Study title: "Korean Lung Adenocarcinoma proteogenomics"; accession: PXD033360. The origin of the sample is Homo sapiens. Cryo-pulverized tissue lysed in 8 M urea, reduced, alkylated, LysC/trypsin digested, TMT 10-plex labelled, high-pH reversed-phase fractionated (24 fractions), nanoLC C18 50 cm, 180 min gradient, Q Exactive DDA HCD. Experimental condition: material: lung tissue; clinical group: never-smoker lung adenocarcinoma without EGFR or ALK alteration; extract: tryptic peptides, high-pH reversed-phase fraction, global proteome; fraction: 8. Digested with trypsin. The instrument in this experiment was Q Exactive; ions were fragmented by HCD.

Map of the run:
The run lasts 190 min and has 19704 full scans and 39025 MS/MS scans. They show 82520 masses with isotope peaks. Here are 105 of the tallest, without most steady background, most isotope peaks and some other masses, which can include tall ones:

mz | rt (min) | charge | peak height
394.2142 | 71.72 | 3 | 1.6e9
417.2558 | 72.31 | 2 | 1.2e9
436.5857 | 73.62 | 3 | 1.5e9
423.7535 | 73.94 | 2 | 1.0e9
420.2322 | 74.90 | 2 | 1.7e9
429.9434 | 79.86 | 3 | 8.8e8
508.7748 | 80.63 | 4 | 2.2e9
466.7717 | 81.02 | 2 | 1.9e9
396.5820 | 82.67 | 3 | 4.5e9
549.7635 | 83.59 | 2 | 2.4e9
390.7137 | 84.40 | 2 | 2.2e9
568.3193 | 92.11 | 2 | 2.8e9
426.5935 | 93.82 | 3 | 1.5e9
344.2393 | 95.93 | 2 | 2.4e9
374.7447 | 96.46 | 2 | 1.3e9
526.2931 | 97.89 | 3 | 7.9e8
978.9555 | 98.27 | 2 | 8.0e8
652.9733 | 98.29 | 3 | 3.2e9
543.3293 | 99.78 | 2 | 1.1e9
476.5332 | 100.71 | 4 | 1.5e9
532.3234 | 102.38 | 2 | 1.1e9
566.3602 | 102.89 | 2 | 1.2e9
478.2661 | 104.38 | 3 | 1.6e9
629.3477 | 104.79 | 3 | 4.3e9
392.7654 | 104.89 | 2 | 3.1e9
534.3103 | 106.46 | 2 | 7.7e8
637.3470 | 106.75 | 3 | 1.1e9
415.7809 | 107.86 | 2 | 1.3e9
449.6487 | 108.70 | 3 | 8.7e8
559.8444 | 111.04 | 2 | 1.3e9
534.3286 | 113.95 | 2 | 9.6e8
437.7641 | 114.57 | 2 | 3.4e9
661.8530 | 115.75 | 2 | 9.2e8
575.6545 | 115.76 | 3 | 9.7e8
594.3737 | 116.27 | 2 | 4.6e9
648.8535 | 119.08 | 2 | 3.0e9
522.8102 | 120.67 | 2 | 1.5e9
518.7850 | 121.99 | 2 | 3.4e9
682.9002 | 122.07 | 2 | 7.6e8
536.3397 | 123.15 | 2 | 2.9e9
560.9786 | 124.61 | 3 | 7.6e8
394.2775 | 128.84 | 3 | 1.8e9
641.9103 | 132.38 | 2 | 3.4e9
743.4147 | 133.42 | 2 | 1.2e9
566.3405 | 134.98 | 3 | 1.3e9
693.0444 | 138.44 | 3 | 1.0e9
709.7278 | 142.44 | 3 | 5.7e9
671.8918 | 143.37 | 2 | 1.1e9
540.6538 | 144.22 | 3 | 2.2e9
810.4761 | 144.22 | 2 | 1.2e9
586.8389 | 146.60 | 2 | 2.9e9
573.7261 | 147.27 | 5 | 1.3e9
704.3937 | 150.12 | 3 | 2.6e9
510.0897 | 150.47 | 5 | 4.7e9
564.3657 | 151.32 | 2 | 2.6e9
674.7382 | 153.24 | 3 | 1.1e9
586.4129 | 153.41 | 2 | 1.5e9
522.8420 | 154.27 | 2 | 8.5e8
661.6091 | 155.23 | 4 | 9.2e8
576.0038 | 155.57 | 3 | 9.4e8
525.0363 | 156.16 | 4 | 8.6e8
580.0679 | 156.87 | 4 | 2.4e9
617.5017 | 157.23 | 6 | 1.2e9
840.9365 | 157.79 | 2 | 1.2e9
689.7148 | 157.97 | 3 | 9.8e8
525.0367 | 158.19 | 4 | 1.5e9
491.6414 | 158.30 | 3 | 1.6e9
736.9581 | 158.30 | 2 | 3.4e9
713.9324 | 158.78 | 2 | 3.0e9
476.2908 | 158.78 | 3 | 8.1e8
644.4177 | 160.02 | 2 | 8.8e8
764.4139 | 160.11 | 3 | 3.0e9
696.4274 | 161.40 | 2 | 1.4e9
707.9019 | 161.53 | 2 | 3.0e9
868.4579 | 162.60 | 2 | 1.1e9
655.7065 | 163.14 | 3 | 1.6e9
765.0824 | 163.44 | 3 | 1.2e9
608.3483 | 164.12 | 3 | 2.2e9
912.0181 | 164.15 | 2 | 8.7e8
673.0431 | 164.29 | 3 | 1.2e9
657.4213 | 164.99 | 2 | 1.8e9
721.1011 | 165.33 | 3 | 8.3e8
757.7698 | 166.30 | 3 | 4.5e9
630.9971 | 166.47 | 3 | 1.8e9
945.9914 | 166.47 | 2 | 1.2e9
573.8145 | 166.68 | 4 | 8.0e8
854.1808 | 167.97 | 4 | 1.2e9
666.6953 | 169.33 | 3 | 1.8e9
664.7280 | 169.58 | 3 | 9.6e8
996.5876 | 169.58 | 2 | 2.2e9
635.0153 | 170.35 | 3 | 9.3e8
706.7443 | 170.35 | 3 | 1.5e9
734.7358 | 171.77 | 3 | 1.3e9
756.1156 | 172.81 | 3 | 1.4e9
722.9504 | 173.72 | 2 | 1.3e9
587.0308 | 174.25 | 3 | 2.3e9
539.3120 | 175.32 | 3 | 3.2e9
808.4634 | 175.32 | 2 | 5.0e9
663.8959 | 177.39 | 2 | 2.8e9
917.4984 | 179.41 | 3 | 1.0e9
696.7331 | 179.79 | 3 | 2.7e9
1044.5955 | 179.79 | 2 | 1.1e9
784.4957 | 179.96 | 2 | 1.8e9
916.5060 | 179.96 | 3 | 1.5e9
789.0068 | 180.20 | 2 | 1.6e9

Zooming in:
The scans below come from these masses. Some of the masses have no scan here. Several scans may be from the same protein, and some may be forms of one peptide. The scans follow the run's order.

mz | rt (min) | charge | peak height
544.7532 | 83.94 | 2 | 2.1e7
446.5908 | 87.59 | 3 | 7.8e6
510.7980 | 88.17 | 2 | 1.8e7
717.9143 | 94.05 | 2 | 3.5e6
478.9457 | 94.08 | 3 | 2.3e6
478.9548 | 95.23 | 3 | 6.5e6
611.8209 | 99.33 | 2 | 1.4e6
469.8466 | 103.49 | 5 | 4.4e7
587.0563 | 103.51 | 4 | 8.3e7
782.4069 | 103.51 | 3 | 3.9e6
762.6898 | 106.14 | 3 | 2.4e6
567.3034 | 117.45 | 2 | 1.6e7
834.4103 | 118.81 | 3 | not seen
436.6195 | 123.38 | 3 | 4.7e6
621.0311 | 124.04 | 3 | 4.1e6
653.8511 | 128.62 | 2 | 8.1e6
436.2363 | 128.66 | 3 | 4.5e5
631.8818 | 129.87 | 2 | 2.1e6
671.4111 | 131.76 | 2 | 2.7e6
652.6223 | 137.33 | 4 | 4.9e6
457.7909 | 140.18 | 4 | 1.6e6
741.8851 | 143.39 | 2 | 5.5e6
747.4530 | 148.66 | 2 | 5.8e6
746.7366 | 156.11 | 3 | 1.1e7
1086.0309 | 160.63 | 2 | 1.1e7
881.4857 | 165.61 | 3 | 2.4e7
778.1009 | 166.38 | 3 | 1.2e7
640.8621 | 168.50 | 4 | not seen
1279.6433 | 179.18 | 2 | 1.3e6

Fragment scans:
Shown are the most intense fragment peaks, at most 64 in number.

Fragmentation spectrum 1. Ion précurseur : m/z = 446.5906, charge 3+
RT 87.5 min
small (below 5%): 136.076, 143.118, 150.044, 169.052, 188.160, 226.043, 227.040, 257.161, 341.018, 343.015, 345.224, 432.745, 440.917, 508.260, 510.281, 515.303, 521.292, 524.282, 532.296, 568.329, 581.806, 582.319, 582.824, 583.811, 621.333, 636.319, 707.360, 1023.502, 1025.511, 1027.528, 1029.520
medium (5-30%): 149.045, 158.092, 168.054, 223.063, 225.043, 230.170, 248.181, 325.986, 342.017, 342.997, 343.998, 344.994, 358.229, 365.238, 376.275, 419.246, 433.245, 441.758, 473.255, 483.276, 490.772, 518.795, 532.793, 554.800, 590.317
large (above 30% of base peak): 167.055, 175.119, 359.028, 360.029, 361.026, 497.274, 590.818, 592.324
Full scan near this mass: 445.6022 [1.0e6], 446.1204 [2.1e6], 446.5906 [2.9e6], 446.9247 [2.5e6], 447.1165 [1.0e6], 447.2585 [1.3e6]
Peak annotations:
- y(1)+, 175.12
- y(3)+, 345.22
- b(2)+, 358.23
- b(3)+, 473.26
- b(4)+, 636.32
- b(8)++, 532.30
- y(1)-NH3+, 158.09
- y(2)-NH3+, 257.16
- immonium Y, 136.08
- tag ion, 230.17
- b(8)++ 13C, 532.79
Candidates:
* (+229.16)-GADYSLRAVR as its M+1 isotope, probability 0.75

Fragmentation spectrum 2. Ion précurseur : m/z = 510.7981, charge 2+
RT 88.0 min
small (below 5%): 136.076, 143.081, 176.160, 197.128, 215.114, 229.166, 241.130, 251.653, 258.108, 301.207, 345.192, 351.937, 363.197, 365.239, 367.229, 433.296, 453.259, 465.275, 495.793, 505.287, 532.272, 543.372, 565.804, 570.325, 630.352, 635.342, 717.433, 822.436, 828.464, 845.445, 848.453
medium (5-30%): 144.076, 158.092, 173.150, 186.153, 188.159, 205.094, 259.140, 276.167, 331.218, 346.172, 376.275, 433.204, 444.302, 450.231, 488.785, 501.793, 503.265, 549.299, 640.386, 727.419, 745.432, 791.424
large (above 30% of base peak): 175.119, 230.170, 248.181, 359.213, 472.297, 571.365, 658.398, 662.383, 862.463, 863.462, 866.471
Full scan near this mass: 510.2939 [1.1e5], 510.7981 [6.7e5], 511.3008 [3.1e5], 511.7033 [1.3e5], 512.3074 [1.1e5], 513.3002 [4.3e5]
Peak annotations:
- y(1)+, 175.12
- y(2)+, 276.17
- y(3)+, 363.20
- y(4)+, 450.23
- y(5)+, 549.30
- y(6)+, 662.38
- b(1)+, 359.21
- b(2)+, 472.30
- b(3)+, 571.37
- b(4)+, 658.40
- b(5)+, 745.43
- y(1)-NH3+, 158.09
- y(2)-NH3+, 259.14
- y(3)-H2O+, 345.19
- y(3)-NH3+, 346.17
- y(4)-NH3+, 433.20
- y(5)-NH3+, 532.27
- b(4)-H2O+, 640.39
- b(5)-H2O+, 727.42
- b(6)-H2O+, 828.46
- a(1)+, 331.22
- a(2)+, 444.30
- a(3)+, 543.37
- a(5)+, 717.43
- prec-H2O++, 501.79
- tag ion, 230.17
Candidates:
* (+229.16)-EIVSSTR, probability 0.99

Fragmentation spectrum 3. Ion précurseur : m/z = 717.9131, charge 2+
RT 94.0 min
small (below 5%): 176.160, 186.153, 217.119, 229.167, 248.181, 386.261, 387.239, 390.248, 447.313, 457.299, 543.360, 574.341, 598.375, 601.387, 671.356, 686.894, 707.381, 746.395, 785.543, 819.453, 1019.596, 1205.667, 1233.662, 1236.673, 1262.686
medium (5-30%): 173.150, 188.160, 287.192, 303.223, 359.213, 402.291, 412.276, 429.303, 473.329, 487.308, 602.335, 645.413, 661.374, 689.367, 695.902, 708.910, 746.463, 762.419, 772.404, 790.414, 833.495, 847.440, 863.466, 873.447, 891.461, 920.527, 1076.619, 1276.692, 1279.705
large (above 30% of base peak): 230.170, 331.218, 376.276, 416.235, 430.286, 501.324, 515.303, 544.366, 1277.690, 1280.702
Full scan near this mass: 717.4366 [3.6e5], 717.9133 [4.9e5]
Peak annotations:
- y(1)+, 376.28
- y(2)+, 447.31
- y(3)+, 544.37
- y(4)+, 645.41
- y(5)+, 746.46
- y(6)+, 833.50
- y(7)+, 920.53
- y(8)+, 1019.60
- y(9)+, 1076.62
- b(1)+, 359.21
- b(2)+, 416.24
- b(3)+, 515.30
- b(4)+, 602.34
- b(5)+, 689.37
- b(6)+, 790.41
- b(7)+, 891.46
- y(2)-H2O+, 429.30
- y(2)-NH3+, 430.29
- b(5)-H2O+, 671.36
- b(6)-H2O+, 772.40
- b(7)-H2O+, 873.45
- a(1)+, 331.22
- a(3)+, 487.31
- a(4)+, 574.34
- a(5)+, 661.37
- a(6)+, 762.42
- a(7)+, 863.47
- prec-H2O++, 708.91
- tag ion, 230.17
Candidates:
* (+229.16)-EGVSSTTPAK(+229.16), probability 0.99

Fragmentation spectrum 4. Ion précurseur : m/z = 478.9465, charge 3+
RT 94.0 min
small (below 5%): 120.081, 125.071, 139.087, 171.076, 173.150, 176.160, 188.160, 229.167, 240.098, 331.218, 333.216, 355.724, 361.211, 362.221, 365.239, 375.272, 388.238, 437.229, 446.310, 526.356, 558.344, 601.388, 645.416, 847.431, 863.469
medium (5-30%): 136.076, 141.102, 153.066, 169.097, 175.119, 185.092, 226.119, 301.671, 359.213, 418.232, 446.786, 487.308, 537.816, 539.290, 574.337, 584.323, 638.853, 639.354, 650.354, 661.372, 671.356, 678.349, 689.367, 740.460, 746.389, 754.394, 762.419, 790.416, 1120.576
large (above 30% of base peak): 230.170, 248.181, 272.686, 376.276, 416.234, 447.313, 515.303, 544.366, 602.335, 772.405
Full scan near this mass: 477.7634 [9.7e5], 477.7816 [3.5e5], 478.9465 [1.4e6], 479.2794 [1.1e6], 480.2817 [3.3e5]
The same neutral mass as scan 3, in a different charge state and at about the same time. Shared peaks include scan 3's b(3)+, b(4)+, b(5)+, b(6)+, y(1)+, y(2)+, y(3)+ and y(4)+.
Peak annotations:
- y(1)+, 376.28
- y(2)+, 447.31
- y(3)+, 544.37
- y(3)++, 272.69
- y(4)+, 645.42
- b(1)+, 359.21
- b(2)+, 416.23
- b(3)+, 515.30
- b(4)+, 602.34
- b(5)+, 689.37
- b(6)+, 790.42
- y(3)-H2O+, 526.36
- b(4)-H2O+, 584.32
- b(5)-H2O+, 671.36
- b(6)-H2O+, 772.41
- a(1)+, 331.22
- a(2)+, 388.24
- a(3)+, 487.31
- a(4)+, 574.34
- a(5)+, 661.37
- a(6)+, 762.42
- internal-PA-CO, 141.10
- internal-PA, 169.10
- tag ion, 230.17
Candidates:
* (+229.16)-EGVSSTTPAK(+229.16), probability 0.99

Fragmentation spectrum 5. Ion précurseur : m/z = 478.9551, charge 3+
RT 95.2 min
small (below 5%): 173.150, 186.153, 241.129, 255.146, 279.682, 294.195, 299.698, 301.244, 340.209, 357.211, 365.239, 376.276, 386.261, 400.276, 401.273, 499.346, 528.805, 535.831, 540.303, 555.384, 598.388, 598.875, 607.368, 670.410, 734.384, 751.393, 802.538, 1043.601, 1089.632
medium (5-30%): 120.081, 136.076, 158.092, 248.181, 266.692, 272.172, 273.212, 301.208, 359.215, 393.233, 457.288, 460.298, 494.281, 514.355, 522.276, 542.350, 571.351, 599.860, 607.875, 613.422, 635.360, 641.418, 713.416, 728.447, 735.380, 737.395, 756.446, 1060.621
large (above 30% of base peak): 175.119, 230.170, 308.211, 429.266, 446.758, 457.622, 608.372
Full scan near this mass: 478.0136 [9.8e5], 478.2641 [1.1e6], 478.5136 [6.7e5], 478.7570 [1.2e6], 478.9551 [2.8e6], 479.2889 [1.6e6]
Peak annotations:
- y(1)+, 175.12
- y(2)++, 266.69
- y(3)++, 340.21
- b(1)+, 301.21
- b(2)+, 429.27
- b(3)+, 542.35
- b(4)+, 641.42
- b(5)+, 756.45
- y(1)-NH3+, 158.09
- y(3)-CH4SO++, 308.21
- a(1)+, 273.21
- a(2)+, 401.27
- a(3)+, 514.36
- a(4)+, 613.42
- a(5)+, 728.45
- prec-CH4SO+++, 457.62
- tag ion, 230.17
Candidates:
* (+229.16)-AQLVDM(+15.99)K(+229.16)R, probability 0.99

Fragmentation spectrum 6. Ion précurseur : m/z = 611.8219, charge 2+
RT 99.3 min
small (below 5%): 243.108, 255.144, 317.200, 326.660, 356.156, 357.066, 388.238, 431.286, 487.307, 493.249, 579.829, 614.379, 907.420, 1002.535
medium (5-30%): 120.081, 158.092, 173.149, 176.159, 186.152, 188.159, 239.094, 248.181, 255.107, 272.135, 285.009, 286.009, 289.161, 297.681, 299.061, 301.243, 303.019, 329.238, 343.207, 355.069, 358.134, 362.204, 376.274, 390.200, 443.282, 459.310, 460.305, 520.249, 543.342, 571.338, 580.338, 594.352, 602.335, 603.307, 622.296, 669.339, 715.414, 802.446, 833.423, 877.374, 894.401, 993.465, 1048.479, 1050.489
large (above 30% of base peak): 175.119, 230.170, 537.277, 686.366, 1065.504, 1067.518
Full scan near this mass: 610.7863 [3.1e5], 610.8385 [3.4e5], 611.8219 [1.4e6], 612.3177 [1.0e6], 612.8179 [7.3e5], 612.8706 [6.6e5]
Peak annotations:
- y(1)+, 175.12
- y(2)+, 289.16
- y(4)+, 537.28
- y(5)++, 326.66
- y(7)+, 894.40
- b(1)+, 329.24
- b(2)+, 443.28
- b(3)+, 571.34
- b(4)+, 686.37
- b(5)+, 833.42
- y(1)-NH3+, 158.09
- y(2)-NH3+, 272.14
- y(4)-NH3+, 520.25
- y(7)-NH3+, 877.37
- b(4)-NH3+, 669.34
- a(1)+, 301.24
- a(3)+, 543.34
- prec-NH3++, 603.31
- internal-NQ, 243.11
- internal-NQD, 358.13
- immonium F, 120.08
- tag ion, 230.17
Candidates:
* (+229.16)-VNQDFTNR, probability 0.99

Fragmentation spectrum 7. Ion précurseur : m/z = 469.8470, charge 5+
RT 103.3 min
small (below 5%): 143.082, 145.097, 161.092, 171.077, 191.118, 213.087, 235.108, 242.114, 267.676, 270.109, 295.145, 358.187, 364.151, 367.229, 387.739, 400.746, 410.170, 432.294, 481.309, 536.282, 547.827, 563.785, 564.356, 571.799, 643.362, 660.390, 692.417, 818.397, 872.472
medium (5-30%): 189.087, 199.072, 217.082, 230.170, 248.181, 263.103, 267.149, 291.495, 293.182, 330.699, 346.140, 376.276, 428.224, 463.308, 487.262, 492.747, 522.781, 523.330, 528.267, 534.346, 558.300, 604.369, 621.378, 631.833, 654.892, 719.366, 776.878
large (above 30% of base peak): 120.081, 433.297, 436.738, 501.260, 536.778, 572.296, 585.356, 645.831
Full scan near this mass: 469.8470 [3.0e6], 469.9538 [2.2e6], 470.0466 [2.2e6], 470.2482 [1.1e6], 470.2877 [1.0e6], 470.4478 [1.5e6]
Peak annotations:
- y(1)+, 376.28
- y(2)+, 433.30
- y(3)+, 534.35
- y(3)++, 267.68
- y(4)+, 621.38
- y(5)+, 692.42
- b(1)+, 367.23
- b(2)+, 523.33
- b(3)+, 660.39
- b(3)++, 330.70
- b(5)+, 872.47
- b(5)++, 436.74
- b(5)+++, 291.50
- b(6)++, 501.26
- b(7)++, 536.78
- b(7)+++, 358.19
- b(8)++, 572.30
- b(9)++, 645.83
- b(10)++, 719.37
- b(11)++, 776.88
- b(3)-NH3+, 643.36
- b(5)-NH3++, 428.22
- b(6)-NH3++, 492.75
- b(7)-NH3++, 528.27
- b(8)-NH3++, 563.79
- b(12)-H2O++, 818.40
- internal-AA, 143.08
- internal-ST-CO, 161.09
- internal-ST-H2O, 171.08
- internal-ST, 189.09
- internal-DT-H2O, 199.07
- internal-PD, 213.09
- internal-DT, 217.08
- internal-FD-CO, 235.11
- internal-FD, 263.10
- internal-FF-CO, 267.15
- internal-FF, 295.15
- internal-FDT-H2O, 346.14
- internal-FDT, 364.15
- internal-FFD, 410.17
- immonium F, 120.08
- tag ion, 230.17
Candidates:
* (+229.16)-HRHPDEAAFFDTASTGK(+229.16), probability 0.99

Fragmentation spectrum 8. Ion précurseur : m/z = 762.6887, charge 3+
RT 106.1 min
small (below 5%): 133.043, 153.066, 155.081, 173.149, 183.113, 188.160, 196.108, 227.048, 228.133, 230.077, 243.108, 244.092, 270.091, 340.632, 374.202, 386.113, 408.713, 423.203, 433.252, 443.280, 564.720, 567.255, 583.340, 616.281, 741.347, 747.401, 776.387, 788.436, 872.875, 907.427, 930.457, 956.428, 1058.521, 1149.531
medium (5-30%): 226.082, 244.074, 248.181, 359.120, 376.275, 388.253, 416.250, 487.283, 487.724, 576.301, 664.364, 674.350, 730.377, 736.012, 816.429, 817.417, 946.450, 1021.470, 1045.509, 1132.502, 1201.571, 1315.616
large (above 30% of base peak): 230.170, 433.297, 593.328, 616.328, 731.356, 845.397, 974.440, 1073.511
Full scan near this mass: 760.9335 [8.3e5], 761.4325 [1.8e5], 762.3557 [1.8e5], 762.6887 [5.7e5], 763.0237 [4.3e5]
Peak annotations:
- y(1)+, 376.28
- y(2)+, 433.30
- y(3)+, 593.33
- y(4)+, 664.36
- b(1)+, 416.25
- b(2)+, 487.28
- b(3)+, 616.33
- b(4)+, 731.36
- b(5)+, 845.40
- b(6)+, 974.44
- b(7)+, 1073.51
- b(8)+, 1201.57
- b(9)+, 1315.62
- y(3)-NH3+, 576.30
- y(5)-CH4SO+, 747.40
- y(6)-CH4SO+, 907.43
- y(7)-CH4SO+, 1021.47
- y(8)-CH4SO+, 1149.53
- b(6)-H2O+, 956.43
- a(1)+, 388.25
- a(6)+, 946.45
- a(7)+, 1045.51
- prec-CH4SO+++, 741.35
- internal-NE-H2O, 226.08
- internal-VQ, 228.13
- internal-DN, 230.08
- internal-QN, 243.11
- internal-NE, 244.09
- internal-EDN, 359.12
- immonium C(cam), 133.04
- tag ion, 230.17
Candidates:
* (+229.16)-WAEDNEVQNC(+57.02)M(+15.99)AC(+57.02)GK(+229.16), probability 0.90

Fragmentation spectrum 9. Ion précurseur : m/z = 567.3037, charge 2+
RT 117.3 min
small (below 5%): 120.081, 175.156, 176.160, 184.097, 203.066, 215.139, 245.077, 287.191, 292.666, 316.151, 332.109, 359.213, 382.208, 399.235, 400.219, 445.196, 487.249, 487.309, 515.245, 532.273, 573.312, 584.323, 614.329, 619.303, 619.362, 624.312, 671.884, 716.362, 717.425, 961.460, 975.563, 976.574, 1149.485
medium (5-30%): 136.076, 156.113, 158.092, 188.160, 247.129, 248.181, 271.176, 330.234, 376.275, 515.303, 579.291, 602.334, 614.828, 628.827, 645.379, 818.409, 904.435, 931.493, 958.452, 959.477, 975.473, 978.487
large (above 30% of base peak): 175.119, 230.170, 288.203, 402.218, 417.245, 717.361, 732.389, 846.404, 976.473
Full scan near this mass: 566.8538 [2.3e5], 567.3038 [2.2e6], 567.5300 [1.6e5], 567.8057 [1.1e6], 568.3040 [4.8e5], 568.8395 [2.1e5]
Peak annotations:
- y(1)+, 175.12
- y(2)+, 288.20
- y(3)+, 417.25
- y(4)+, 532.27
- y(5)+, 619.30
- y(6)+, 732.39
- b(1)+, 287.19
- b(2)+, 402.22
- b(3)+, 515.30
- b(4)+, 602.33
- b(5)+, 717.36
- b(6)+, 846.40
- y(1)-NH3+, 158.09
- y(2)-NH3+, 271.18
- y(3)-H2O+, 399.24
- y(3)-NH3+, 400.22
- y(4)-NH3+, 515.25
- b(4)-H2O+, 584.32
- a(3)+, 487.31
- a(6)+, 818.41
- internal-SD, 203.07
- internal-DE, 245.08
- internal-DLS, 316.15
- internal-SDE, 332.11
- internal-LSDE, 445.20
- tag ion, 230.17
Candidates:
* (+229.16)-GDLSDELR, probability 0.99

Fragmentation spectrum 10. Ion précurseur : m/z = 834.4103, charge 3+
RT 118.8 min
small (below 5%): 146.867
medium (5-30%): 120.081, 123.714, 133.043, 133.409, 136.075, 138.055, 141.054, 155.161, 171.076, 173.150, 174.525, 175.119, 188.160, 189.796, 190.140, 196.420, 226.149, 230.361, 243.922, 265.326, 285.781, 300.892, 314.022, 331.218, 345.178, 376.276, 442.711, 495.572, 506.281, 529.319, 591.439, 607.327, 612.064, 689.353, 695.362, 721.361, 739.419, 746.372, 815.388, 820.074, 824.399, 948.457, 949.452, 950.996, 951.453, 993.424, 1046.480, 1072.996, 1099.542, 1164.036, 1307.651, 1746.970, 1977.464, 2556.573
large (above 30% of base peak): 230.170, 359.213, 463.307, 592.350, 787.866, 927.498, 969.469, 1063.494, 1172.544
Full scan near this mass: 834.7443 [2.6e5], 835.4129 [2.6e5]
Peak annotations:
- y(1)+, 376.28
- y(2)+, 463.31
- y(3)+, 592.35
- y(4)+, 739.42
- y(6)+, 927.50
- y(8)+, 1099.54
- b(1)+, 359.21
- b(2)+, 506.28
- b(3)+, 607.33
- b(7)+, 969.47
- b(12)++, 787.87
- b(7)-H2O+, 951.45
- a(1)+, 331.22
- immonium F, 120.08
- immonium Y, 136.08
- tag ion, 230.17
Candidates:
* (+229.16)-Q(+0.98)FTSSTSYNRGDSTFESK(+229.16), probability 0.99

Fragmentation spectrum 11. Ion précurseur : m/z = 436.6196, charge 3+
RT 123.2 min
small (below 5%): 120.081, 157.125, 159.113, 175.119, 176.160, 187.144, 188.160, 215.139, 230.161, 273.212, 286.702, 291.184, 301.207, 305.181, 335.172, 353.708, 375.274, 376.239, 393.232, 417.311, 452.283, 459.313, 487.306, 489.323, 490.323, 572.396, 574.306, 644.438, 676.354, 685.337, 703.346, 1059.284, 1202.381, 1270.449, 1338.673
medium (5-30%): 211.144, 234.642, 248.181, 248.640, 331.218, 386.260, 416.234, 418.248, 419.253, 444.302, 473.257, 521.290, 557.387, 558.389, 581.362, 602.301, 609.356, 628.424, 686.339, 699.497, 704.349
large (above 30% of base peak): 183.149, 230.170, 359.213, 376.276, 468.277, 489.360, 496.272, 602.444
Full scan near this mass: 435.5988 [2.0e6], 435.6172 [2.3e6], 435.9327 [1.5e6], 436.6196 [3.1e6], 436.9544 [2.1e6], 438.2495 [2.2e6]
Peak annotations:
- y(1)+, 376.28
- y(2)+, 489.36
- y(3)+, 602.44
- y(4)+, 699.50
- b(1)+, 359.21
- b(2)+, 496.27
- b(2)++, 248.64
- b(3)+, 609.36
- b(3)++, 305.18
- b(4)++, 353.71
- a(1)+, 331.22
- a(2)+, 468.28
- a(3)+, 581.36
- internal-LP-CO, 183.15
- internal-LP, 211.14
- tag ion, 230.17
Candidates:
* (+229.16)-Q(+0.98)HLPLIK(+229.16), probability 0.99

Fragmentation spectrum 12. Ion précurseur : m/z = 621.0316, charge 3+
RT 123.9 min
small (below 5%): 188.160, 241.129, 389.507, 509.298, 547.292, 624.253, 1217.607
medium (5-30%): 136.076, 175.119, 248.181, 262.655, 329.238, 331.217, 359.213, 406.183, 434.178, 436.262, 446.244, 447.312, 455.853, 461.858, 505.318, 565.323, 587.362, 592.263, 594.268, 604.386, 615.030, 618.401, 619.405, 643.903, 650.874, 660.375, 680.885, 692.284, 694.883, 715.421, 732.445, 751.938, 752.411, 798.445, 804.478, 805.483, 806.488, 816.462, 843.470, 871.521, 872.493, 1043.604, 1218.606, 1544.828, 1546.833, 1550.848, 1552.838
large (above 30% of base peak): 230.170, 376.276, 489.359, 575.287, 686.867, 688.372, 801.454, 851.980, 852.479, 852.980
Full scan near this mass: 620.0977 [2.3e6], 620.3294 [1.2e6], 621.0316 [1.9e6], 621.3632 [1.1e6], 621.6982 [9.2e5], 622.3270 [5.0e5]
Peak annotations:
- y(1)+, 376.28
- y(2)+, 489.36
- y(3)+, 604.39
- y(4)+, 732.45
- y(8)++, 587.36
- y(9)++, 643.90
- y(11)++, 751.94
- b(1)+, 359.21
- b(2)+, 446.24
- b(3)+, 575.29
- b(4)+, 688.37
- b(5)+, 801.45
- b(6)+, 872.49
- b(8)++, 565.32
- b(10)++, 686.87
- y(4)-NH3+, 715.42
- y(5)-NH3+, 871.52
- y(5)-NH3++, 436.26
- y(7)-NH3+, 1043.60
- a(1)+, 331.22
- a(3)+, 547.29
- a(4)+, 660.38
- prec-H2O+++, 615.03
- tag ion, 230.17
Candidates:
* (+229.16)-ESELLATRQDLK(+229.16), probability 0.99

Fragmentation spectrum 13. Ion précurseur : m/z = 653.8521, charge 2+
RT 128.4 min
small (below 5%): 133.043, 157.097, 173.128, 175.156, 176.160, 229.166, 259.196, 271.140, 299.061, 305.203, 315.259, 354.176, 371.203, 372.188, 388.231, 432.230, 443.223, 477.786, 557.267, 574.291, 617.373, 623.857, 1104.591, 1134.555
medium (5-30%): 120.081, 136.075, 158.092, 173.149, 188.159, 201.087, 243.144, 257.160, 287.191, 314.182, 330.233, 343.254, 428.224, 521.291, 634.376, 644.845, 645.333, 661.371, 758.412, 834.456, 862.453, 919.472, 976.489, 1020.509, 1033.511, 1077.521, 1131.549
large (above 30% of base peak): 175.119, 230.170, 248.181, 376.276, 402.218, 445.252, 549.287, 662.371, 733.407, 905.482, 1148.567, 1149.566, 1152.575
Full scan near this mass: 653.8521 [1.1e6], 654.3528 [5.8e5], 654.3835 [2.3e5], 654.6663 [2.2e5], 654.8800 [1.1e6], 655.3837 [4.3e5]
Peak annotations:
- y(1)+, 175.12
- y(4)+, 388.23
- y(5)+, 445.25
- y(6)+, 574.29
- y(7)+, 645.33
- y(8)+, 758.41
- y(9)+, 905.48
- y(10)+, 1020.51
- b(1)+, 287.19
- b(2)+, 402.22
- b(3)+, 549.29
- b(4)+, 662.37
- b(5)+, 733.41
- b(6)+, 862.45
- b(7)+, 919.47
- b(8)+, 976.49
- b(9)+, 1033.51
- y(1)-NH3+, 158.09
- y(2)-NH3+, 257.16
- y(3)-NH3+, 314.18
- y(4)-NH3+, 371.20
- y(5)-NH3+, 428.22
- y(6)-NH3+, 557.27
- a(1)+, 259.20
- a(3)+, 521.29
- a(4)+, 634.38
- a(6)+, 834.46
- prec-H2O++, 644.85
- internal-GV, 157.10
- internal-AE, 201.09
- internal-GGGV, 271.14
- immonium F, 120.08
- tag ion, 230.17
Candidates:
* (+229.16)-GDFLAEGGGVR, probability 0.99

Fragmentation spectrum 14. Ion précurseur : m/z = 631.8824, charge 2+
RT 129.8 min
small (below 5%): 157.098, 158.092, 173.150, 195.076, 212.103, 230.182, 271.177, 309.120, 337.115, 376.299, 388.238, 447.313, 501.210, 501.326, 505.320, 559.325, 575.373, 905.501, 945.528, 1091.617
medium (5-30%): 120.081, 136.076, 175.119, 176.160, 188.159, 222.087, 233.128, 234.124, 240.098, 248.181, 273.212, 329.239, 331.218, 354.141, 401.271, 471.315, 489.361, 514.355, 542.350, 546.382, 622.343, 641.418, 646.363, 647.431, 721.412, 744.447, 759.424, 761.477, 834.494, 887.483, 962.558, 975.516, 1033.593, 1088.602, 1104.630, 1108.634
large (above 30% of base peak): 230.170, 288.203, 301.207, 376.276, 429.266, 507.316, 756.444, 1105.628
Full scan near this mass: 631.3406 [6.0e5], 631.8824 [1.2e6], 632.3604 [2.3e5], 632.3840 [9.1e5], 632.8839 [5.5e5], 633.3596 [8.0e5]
Relative to scan 5, the neutral mass is about 172.09 Da lighter. Shared peaks include scan 5's b(1)+, b(2)+, b(3)+, b(4)+ and b(5)+.
Peak annotations:
- y(1)+, 376.28
- y(2)+, 507.32
- y(3)+, 622.34
- y(4)+, 721.41
- y(5)+, 834.49
- y(6)+, 962.56
- b(1)+, 301.21
- b(2)+, 429.27
- b(3)+, 542.35
- b(4)+, 641.42
- b(5)+, 756.44
- b(6)+, 887.48
- y(6)-NH3+, 945.53
- a(1)+, 273.21
- a(2)+, 401.27
- a(3)+, 514.36
- tag ion, 230.17
Candidates:
* (+229.16)-AQLVDMK(+229.16), probability 0.99

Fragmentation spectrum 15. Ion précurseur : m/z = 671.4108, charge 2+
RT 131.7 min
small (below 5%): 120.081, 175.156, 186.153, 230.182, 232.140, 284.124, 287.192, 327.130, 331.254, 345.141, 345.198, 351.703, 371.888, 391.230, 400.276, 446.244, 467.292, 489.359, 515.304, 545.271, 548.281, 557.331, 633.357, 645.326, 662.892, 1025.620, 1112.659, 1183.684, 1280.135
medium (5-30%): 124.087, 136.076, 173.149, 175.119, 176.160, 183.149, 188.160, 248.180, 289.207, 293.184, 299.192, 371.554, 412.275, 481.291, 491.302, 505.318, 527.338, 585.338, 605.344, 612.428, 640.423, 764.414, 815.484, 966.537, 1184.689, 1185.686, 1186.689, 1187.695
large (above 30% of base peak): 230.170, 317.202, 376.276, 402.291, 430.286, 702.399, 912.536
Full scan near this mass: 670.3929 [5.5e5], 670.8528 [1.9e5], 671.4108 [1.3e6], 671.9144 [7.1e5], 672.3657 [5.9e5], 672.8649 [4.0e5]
Peak annotations:
- y(1)+, 376.28
- y(2)+, 491.30
- y(3)+, 605.34
- y(4)+, 702.40
- y(4)++, 351.70
- y(5)+, 815.48
- y(6)+, 912.54
- y(7)+, 1025.62
- b(1)+, 317.20
- b(2)+, 430.29
- b(3)+, 527.34
- b(4)+, 640.42
- b(7)+, 966.54
- b(2)-H2O+, 412.28
- a(1)+, 289.21
- a(2)+, 402.29
- a(4)+, 612.43
- prec-NH3++, 662.89
- internal-PND, 327.13
- tag ion, 230.17
Candidates:
* (+229.16)-SLPLPNDK(+229.16), probability 0.99

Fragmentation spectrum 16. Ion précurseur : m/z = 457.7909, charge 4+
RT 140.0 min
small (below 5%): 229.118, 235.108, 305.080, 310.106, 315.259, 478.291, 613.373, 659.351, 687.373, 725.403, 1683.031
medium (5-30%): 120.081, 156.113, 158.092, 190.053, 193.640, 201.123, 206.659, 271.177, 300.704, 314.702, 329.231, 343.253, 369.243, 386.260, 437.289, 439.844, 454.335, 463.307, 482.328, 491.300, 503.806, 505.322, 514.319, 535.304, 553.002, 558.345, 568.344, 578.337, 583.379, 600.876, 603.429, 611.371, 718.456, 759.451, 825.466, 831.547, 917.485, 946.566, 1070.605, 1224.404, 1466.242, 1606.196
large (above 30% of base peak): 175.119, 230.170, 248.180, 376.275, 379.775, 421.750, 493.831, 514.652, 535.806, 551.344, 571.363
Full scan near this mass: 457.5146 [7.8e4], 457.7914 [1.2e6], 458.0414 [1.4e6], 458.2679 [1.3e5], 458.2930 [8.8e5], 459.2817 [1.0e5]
Peak annotations:
- y(1)+, 175.12
- y(4)++, 379.78
- y(5)++, 437.29
- y(6)++, 493.83
- y(7)++, 551.34
- y(8)++, 600.88
- b(1)++, 193.64
- b(3)++, 314.70
- b(5)++, 421.75
- b(6)++, 478.29
- b(7)+, 1070.61
- b(7)++, 535.81
- b(9)+++, 514.32
- y(1)-NH3+, 158.09
- y(2)-NH3+, 271.18
- b(2)-NH3+, 482.33
- b(3)-NH3+, 611.37
- b(5)-NH3+, 825.47
- internal-EV-CO, 201.12
- internal-EV, 229.12
- tag ion, 230.17
- b(9)+++ 13C, 514.65
Candidates:
* (+229.16)-RLEVDIDIK(+229.16)IR, probability 0.99

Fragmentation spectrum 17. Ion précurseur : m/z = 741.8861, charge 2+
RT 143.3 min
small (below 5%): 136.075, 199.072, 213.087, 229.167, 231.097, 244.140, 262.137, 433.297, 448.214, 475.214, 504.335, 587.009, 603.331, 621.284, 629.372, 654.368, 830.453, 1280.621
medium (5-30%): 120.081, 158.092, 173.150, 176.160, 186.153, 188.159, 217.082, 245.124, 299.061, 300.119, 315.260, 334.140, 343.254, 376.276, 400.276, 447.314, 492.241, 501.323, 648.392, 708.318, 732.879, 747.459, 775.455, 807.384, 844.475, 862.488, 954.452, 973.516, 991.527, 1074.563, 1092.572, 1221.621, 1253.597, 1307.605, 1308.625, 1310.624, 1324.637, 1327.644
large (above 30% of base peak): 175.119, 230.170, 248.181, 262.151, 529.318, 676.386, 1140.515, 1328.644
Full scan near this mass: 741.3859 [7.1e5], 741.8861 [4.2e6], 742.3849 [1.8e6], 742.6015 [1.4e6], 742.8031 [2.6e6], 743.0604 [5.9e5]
Peak annotations:
- y(1)+, 175.12
- y(2)+, 262.15
- y(4)+, 492.24
- y(5)+, 621.28
- y(6)+, 708.32
- y(7)+, 807.38
- y(8)+, 954.45
- y(10)+, 1140.52
- b(1)+, 343.25
- b(2)+, 400.28
- b(3)+, 529.32
- b(4)+, 676.39
- b(5)+, 775.46
- b(6)+, 862.49
- b(7)+, 991.53
- b(8)+, 1092.57
- b(9)+, 1221.62
- y(1)-NH3+, 158.09
- y(2)-H2O+, 244.14
- y(2)-NH3+, 245.12
- y(4)-NH3+, 475.21
- b(6)-H2O+, 844.48
- b(7)-H2O+, 973.52
- b(8)-H2O+, 1074.56
- a(1)+, 315.26
- a(3)+, 501.32
- a(4)+, 648.39
- a(5)+, 747.46
- prec-H2O++, 732.88
- internal-SE-H2O, 199.07
- internal-ET-H2O, 213.09
- internal-SE, 217.08
- internal-ET, 231.10
- internal-GEF, 334.14
- immonium F, 120.08
- tag ion, 230.17
Candidates:
* (+229.16)-LGEFVSETESR, probability 0.99

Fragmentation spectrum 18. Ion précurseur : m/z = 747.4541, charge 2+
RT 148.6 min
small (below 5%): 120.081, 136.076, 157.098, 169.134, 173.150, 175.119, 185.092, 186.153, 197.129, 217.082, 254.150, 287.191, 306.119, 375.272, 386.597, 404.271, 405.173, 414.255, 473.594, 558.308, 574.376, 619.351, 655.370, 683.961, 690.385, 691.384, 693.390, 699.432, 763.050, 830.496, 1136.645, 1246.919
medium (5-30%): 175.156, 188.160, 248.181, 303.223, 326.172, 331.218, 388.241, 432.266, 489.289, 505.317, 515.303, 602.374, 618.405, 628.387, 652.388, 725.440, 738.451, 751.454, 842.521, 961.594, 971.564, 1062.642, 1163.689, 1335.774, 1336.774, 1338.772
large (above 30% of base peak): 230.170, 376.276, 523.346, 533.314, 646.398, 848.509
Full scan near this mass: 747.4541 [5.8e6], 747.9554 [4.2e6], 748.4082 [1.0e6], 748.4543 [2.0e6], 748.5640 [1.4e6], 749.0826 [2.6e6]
Peak annotations:
- y(1)+, 376.28
- y(2)+, 523.35
- y(3)+, 652.39
- y(4)+, 751.45
- y(5)+, 848.51
- y(6)+, 961.59
- y(7)+, 1062.64
- y(8)+, 1163.69
- b(1)+, 331.22
- b(2)+, 432.27
- b(3)+, 533.31
- b(4)+, 646.40
- b(6)+, 842.52
- b(7)+, 971.56
- y(5)-H2O+, 830.50
- b(2)-H2O+, 414.26
- b(3)-H2O+, 515.30
- b(4)-H2O+, 628.39
- b(5)-H2O+, 725.44
- a(1)+, 303.22
- a(2)+, 404.27
- a(3)+, 505.32
- a(4)+, 618.41
- prec-H2O++, 738.45
- internal-PV-CO, 169.13
- internal-PV, 197.13
- internal-PVE, 326.17
- immonium F, 120.08
- tag ion, 230.17
Candidates:
* (+229.16)-TTTLPVEFK(+229.16), probability 0.99

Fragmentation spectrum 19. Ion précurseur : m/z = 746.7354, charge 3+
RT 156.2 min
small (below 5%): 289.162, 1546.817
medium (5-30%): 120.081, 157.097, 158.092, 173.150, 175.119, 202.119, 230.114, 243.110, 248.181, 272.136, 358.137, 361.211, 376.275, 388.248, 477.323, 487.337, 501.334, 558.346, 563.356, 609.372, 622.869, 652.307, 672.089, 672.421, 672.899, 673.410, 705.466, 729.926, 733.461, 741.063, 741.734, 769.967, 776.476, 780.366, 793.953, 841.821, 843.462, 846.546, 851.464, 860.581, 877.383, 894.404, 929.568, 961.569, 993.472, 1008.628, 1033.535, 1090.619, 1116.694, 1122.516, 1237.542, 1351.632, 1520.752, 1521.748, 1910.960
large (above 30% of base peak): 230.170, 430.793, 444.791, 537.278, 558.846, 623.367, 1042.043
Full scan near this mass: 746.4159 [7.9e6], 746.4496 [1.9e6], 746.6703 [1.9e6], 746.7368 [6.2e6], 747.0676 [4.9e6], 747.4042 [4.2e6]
Compared with scan 6, the neutral mass is about 1015.56 Da heavier. Shared peaks include scan 6's y(1)+, y(2)+, y(4)+ and y(7)+.
Peak annotations:
- y(1)+, 175.12
- y(2)+, 289.16
- y(4)+, 537.28
- y(5)+, 652.31
- y(6)+, 780.37
- y(7)+, 894.40
- y(8)+, 993.47
- y(9)+, 1122.52
- y(10)+, 1237.54
- b(1)+, 361.21
- b(3)++, 388.25
- b(4)++, 444.79
- b(5)++, 501.33
- b(6)+, 1116.69
- b(6)++, 558.85
- b(7)++, 623.37
- b(8)++, 672.90
- b(9)++, 729.93
- b(10)++, 793.95
- b(11)++, 851.46
- y(1)-NH3+, 158.09
- y(2)-NH3+, 272.14
- y(7)-NH3+, 877.38
- prec-NH3+++, 741.06
- internal-NQ, 243.11
- internal-NQD, 358.14
- immonium F, 120.08
- tag ion, 230.17
Candidates:
* (+229.16)-MK(+229.16)GLIDEVNQDFTNR, probability 0.99

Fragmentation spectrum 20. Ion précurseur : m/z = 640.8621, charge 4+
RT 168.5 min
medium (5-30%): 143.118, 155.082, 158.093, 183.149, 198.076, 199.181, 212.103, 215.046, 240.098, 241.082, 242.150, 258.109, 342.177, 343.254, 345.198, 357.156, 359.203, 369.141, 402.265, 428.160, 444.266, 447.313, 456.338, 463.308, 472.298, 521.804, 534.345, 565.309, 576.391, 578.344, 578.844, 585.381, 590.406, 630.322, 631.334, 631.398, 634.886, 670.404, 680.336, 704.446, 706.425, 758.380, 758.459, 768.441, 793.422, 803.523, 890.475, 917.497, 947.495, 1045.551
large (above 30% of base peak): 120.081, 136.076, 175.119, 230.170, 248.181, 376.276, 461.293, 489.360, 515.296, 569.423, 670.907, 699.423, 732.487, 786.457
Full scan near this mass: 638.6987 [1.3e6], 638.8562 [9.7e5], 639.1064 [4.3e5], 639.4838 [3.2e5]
Peak annotations:
- y(1)+, 376.28
- y(2)+, 489.36
- y(3)+, 590.41
- y(4)+, 704.45
- b(1)+, 343.25
- b(2)+, 472.30
- b(3)+, 585.38
- b(4)+, 699.42
- b(5)+, 786.46
- b(6)+, 917.50
- b(7)+, 1045.55
- b(5)-H2O+, 768.44
- a(5)+, 758.46
- tag ion, 230.17
Candidates:
* (+229.16)-LELNSMQEQLIQAQNTLK(+229.16) as its M+1 isotope, probability 0.98

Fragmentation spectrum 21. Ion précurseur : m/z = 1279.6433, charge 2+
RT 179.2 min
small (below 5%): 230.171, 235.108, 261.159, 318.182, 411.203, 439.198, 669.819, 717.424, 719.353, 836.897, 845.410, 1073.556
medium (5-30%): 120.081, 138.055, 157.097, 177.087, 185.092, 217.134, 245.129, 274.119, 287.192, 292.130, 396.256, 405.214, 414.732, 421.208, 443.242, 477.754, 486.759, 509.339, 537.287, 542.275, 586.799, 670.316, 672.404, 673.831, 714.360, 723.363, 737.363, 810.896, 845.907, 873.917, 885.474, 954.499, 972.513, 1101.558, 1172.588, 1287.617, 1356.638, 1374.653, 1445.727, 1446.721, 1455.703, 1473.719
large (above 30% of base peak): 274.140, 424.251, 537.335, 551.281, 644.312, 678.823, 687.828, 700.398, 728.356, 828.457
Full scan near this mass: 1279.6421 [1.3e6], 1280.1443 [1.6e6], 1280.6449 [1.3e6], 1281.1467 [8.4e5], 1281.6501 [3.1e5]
Peak annotations:
- y(2)+, 177.09
- y(3)+, 274.14
- y(4)+, 421.21
- b(1)+, 287.19
- b(2)+, 424.25
- b(3)+, 537.34
- b(4)+, 700.40
- b(5)+, 828.46
- b(6)+, 885.47
- b(7)+, 972.51
- b(8)+, 1101.56
- b(9)+, 1172.59
- b(10)+, 1287.62
- b(11)+, 1374.65
- b(11)++, 687.83
- b(12)+, 1473.72
- b(12)++, 737.36
- b(13)++, 810.90
- b(7)-H2O+, 954.50
- b(11)-H2O+, 1356.64
- b(11)-H2O++, 678.82
- b(12)-H2O+, 1455.70
- b(12)-H2O++, 728.36
- b(14)-H2O++, 845.41
- b(14)-NH3++, 845.91
- b(15)-H2O++, 873.92
- a(2)+, 396.26
- a(3)+, 509.34
- a(4)+, 672.40
- a(8)+, 1073.56
- a(12)+, 1445.73
- internal-PS-CO, 157.10
- internal-PS, 185.09
- internal-FP-CO, 217.13
- internal-FS, 235.11
- internal-FP, 245.13
- internal-FL, 261.16
- internal-YQ, 292.13
- internal-GFL, 318.18
- internal-IYQ, 405.21
- internal-FSGF, 439.20
- internal-HIYQ, 542.28
- immonium F, 120.08
- tag ion, 230.17
- a(12)+ 13C, 1446.72
Candidates:
* (+229.16)-GHIYQGSEADSVFSGFLIFPSA, probability 0.99

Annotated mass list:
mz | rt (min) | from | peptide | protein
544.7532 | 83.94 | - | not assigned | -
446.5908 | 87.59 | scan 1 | (+229.16)-GADYSLRAVR as its M+1 isotope (uncertain) | FGA, if the peptide is right
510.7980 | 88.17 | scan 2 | (+229.16)-EIVSSTR | EEA1
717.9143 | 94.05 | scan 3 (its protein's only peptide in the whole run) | (+229.16)-EGVSSTTPAK(+229.16) | SCAF1 (rests on one peptide)
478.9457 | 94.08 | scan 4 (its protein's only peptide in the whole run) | (+229.16)-EGVSSTTPAK(+229.16) | SCAF1 (rests on one peptide)
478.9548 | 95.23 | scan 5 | (+229.16)-AQLVDM(+15.99)K(+229.16)R | FGA
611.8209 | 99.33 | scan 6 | (+229.16)-VNQDFTNR | FGA
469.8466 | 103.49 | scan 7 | (+229.16)-HRHPDEAAFFDTASTGK(+229.16) | FGA
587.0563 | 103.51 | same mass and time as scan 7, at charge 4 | (+229.16)-HRHPDEAAFFDTASTGK(+229.16) | FGA
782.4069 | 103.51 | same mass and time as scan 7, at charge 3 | (+229.16)-HRHPDEAAFFDTASTGK(+229.16) | FGA
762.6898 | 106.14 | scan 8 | (+229.16)-WAEDNEVQNC(+57.02)M(+15.99)AC(+57.02)GK(+229.16) | EEA1
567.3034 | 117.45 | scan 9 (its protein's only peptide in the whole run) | (+229.16)-GDLSDELR | SF3B2 (rests on one peptide)
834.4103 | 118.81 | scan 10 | (+229.16)-Q(+0.98)FTSSTSYNRGDSTFESK(+229.16) | FGA
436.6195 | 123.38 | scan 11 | (+229.16)-Q(+0.98)HLPLIK(+229.16) | FGA
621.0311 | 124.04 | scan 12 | (+229.16)-ESELLATRQDLK(+229.16) | EEA1
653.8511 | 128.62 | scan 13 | (+229.16)-GDFLAEGGGVR | FGA
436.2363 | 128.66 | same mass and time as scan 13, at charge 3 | (+229.16)-GDFLAEGGGVR | FGA
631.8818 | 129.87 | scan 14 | (+229.16)-AQLVDMK(+229.16) | FGA
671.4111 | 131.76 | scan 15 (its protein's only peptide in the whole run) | (+229.16)-SLPLPNDK(+229.16) | UTP4 (rests on one peptide)
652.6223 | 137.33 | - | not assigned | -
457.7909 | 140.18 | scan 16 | (+229.16)-RLEVDIDIK(+229.16)IR | FGA
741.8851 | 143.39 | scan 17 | (+229.16)-LGEFVSETESR | FGA
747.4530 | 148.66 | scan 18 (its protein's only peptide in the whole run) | (+229.16)-TTTLPVEFK(+229.16) | CCN2 (rests on one peptide)
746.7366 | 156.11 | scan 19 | (+229.16)-MK(+229.16)GLIDEVNQDFTNR | FGA
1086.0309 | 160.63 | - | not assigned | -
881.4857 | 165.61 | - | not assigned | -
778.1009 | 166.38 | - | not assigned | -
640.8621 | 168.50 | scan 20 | (+229.16)-LELNSMQEQLIQAQNTLK(+229.16) as its M+1 isotope | EEA1
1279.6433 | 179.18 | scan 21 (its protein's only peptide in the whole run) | (+229.16)-GHIYQGSEADSVFSGFLIFPSA | C1QA (rests on one peptide)

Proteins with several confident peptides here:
- Scans 2, 8, 12 and 20: 4 peptides of Early endosome antigen 1 (EEA1, Q15075). These scans cover residues 779-785, 931-948, 1039-1050 and 1349-1363 of its 1411 residues.
- Scans 5, 6, 7, 10, 11, 13, 14, 16, 17 and 19: 10 peptides of Fibrinogen alpha chain (FGA, P02671). These scans cover residues 25-35, 70-84, 161-178, 219-225, 511-527, 537-547 and 582-599 of its 866 residues. Scan 1 may belong here too.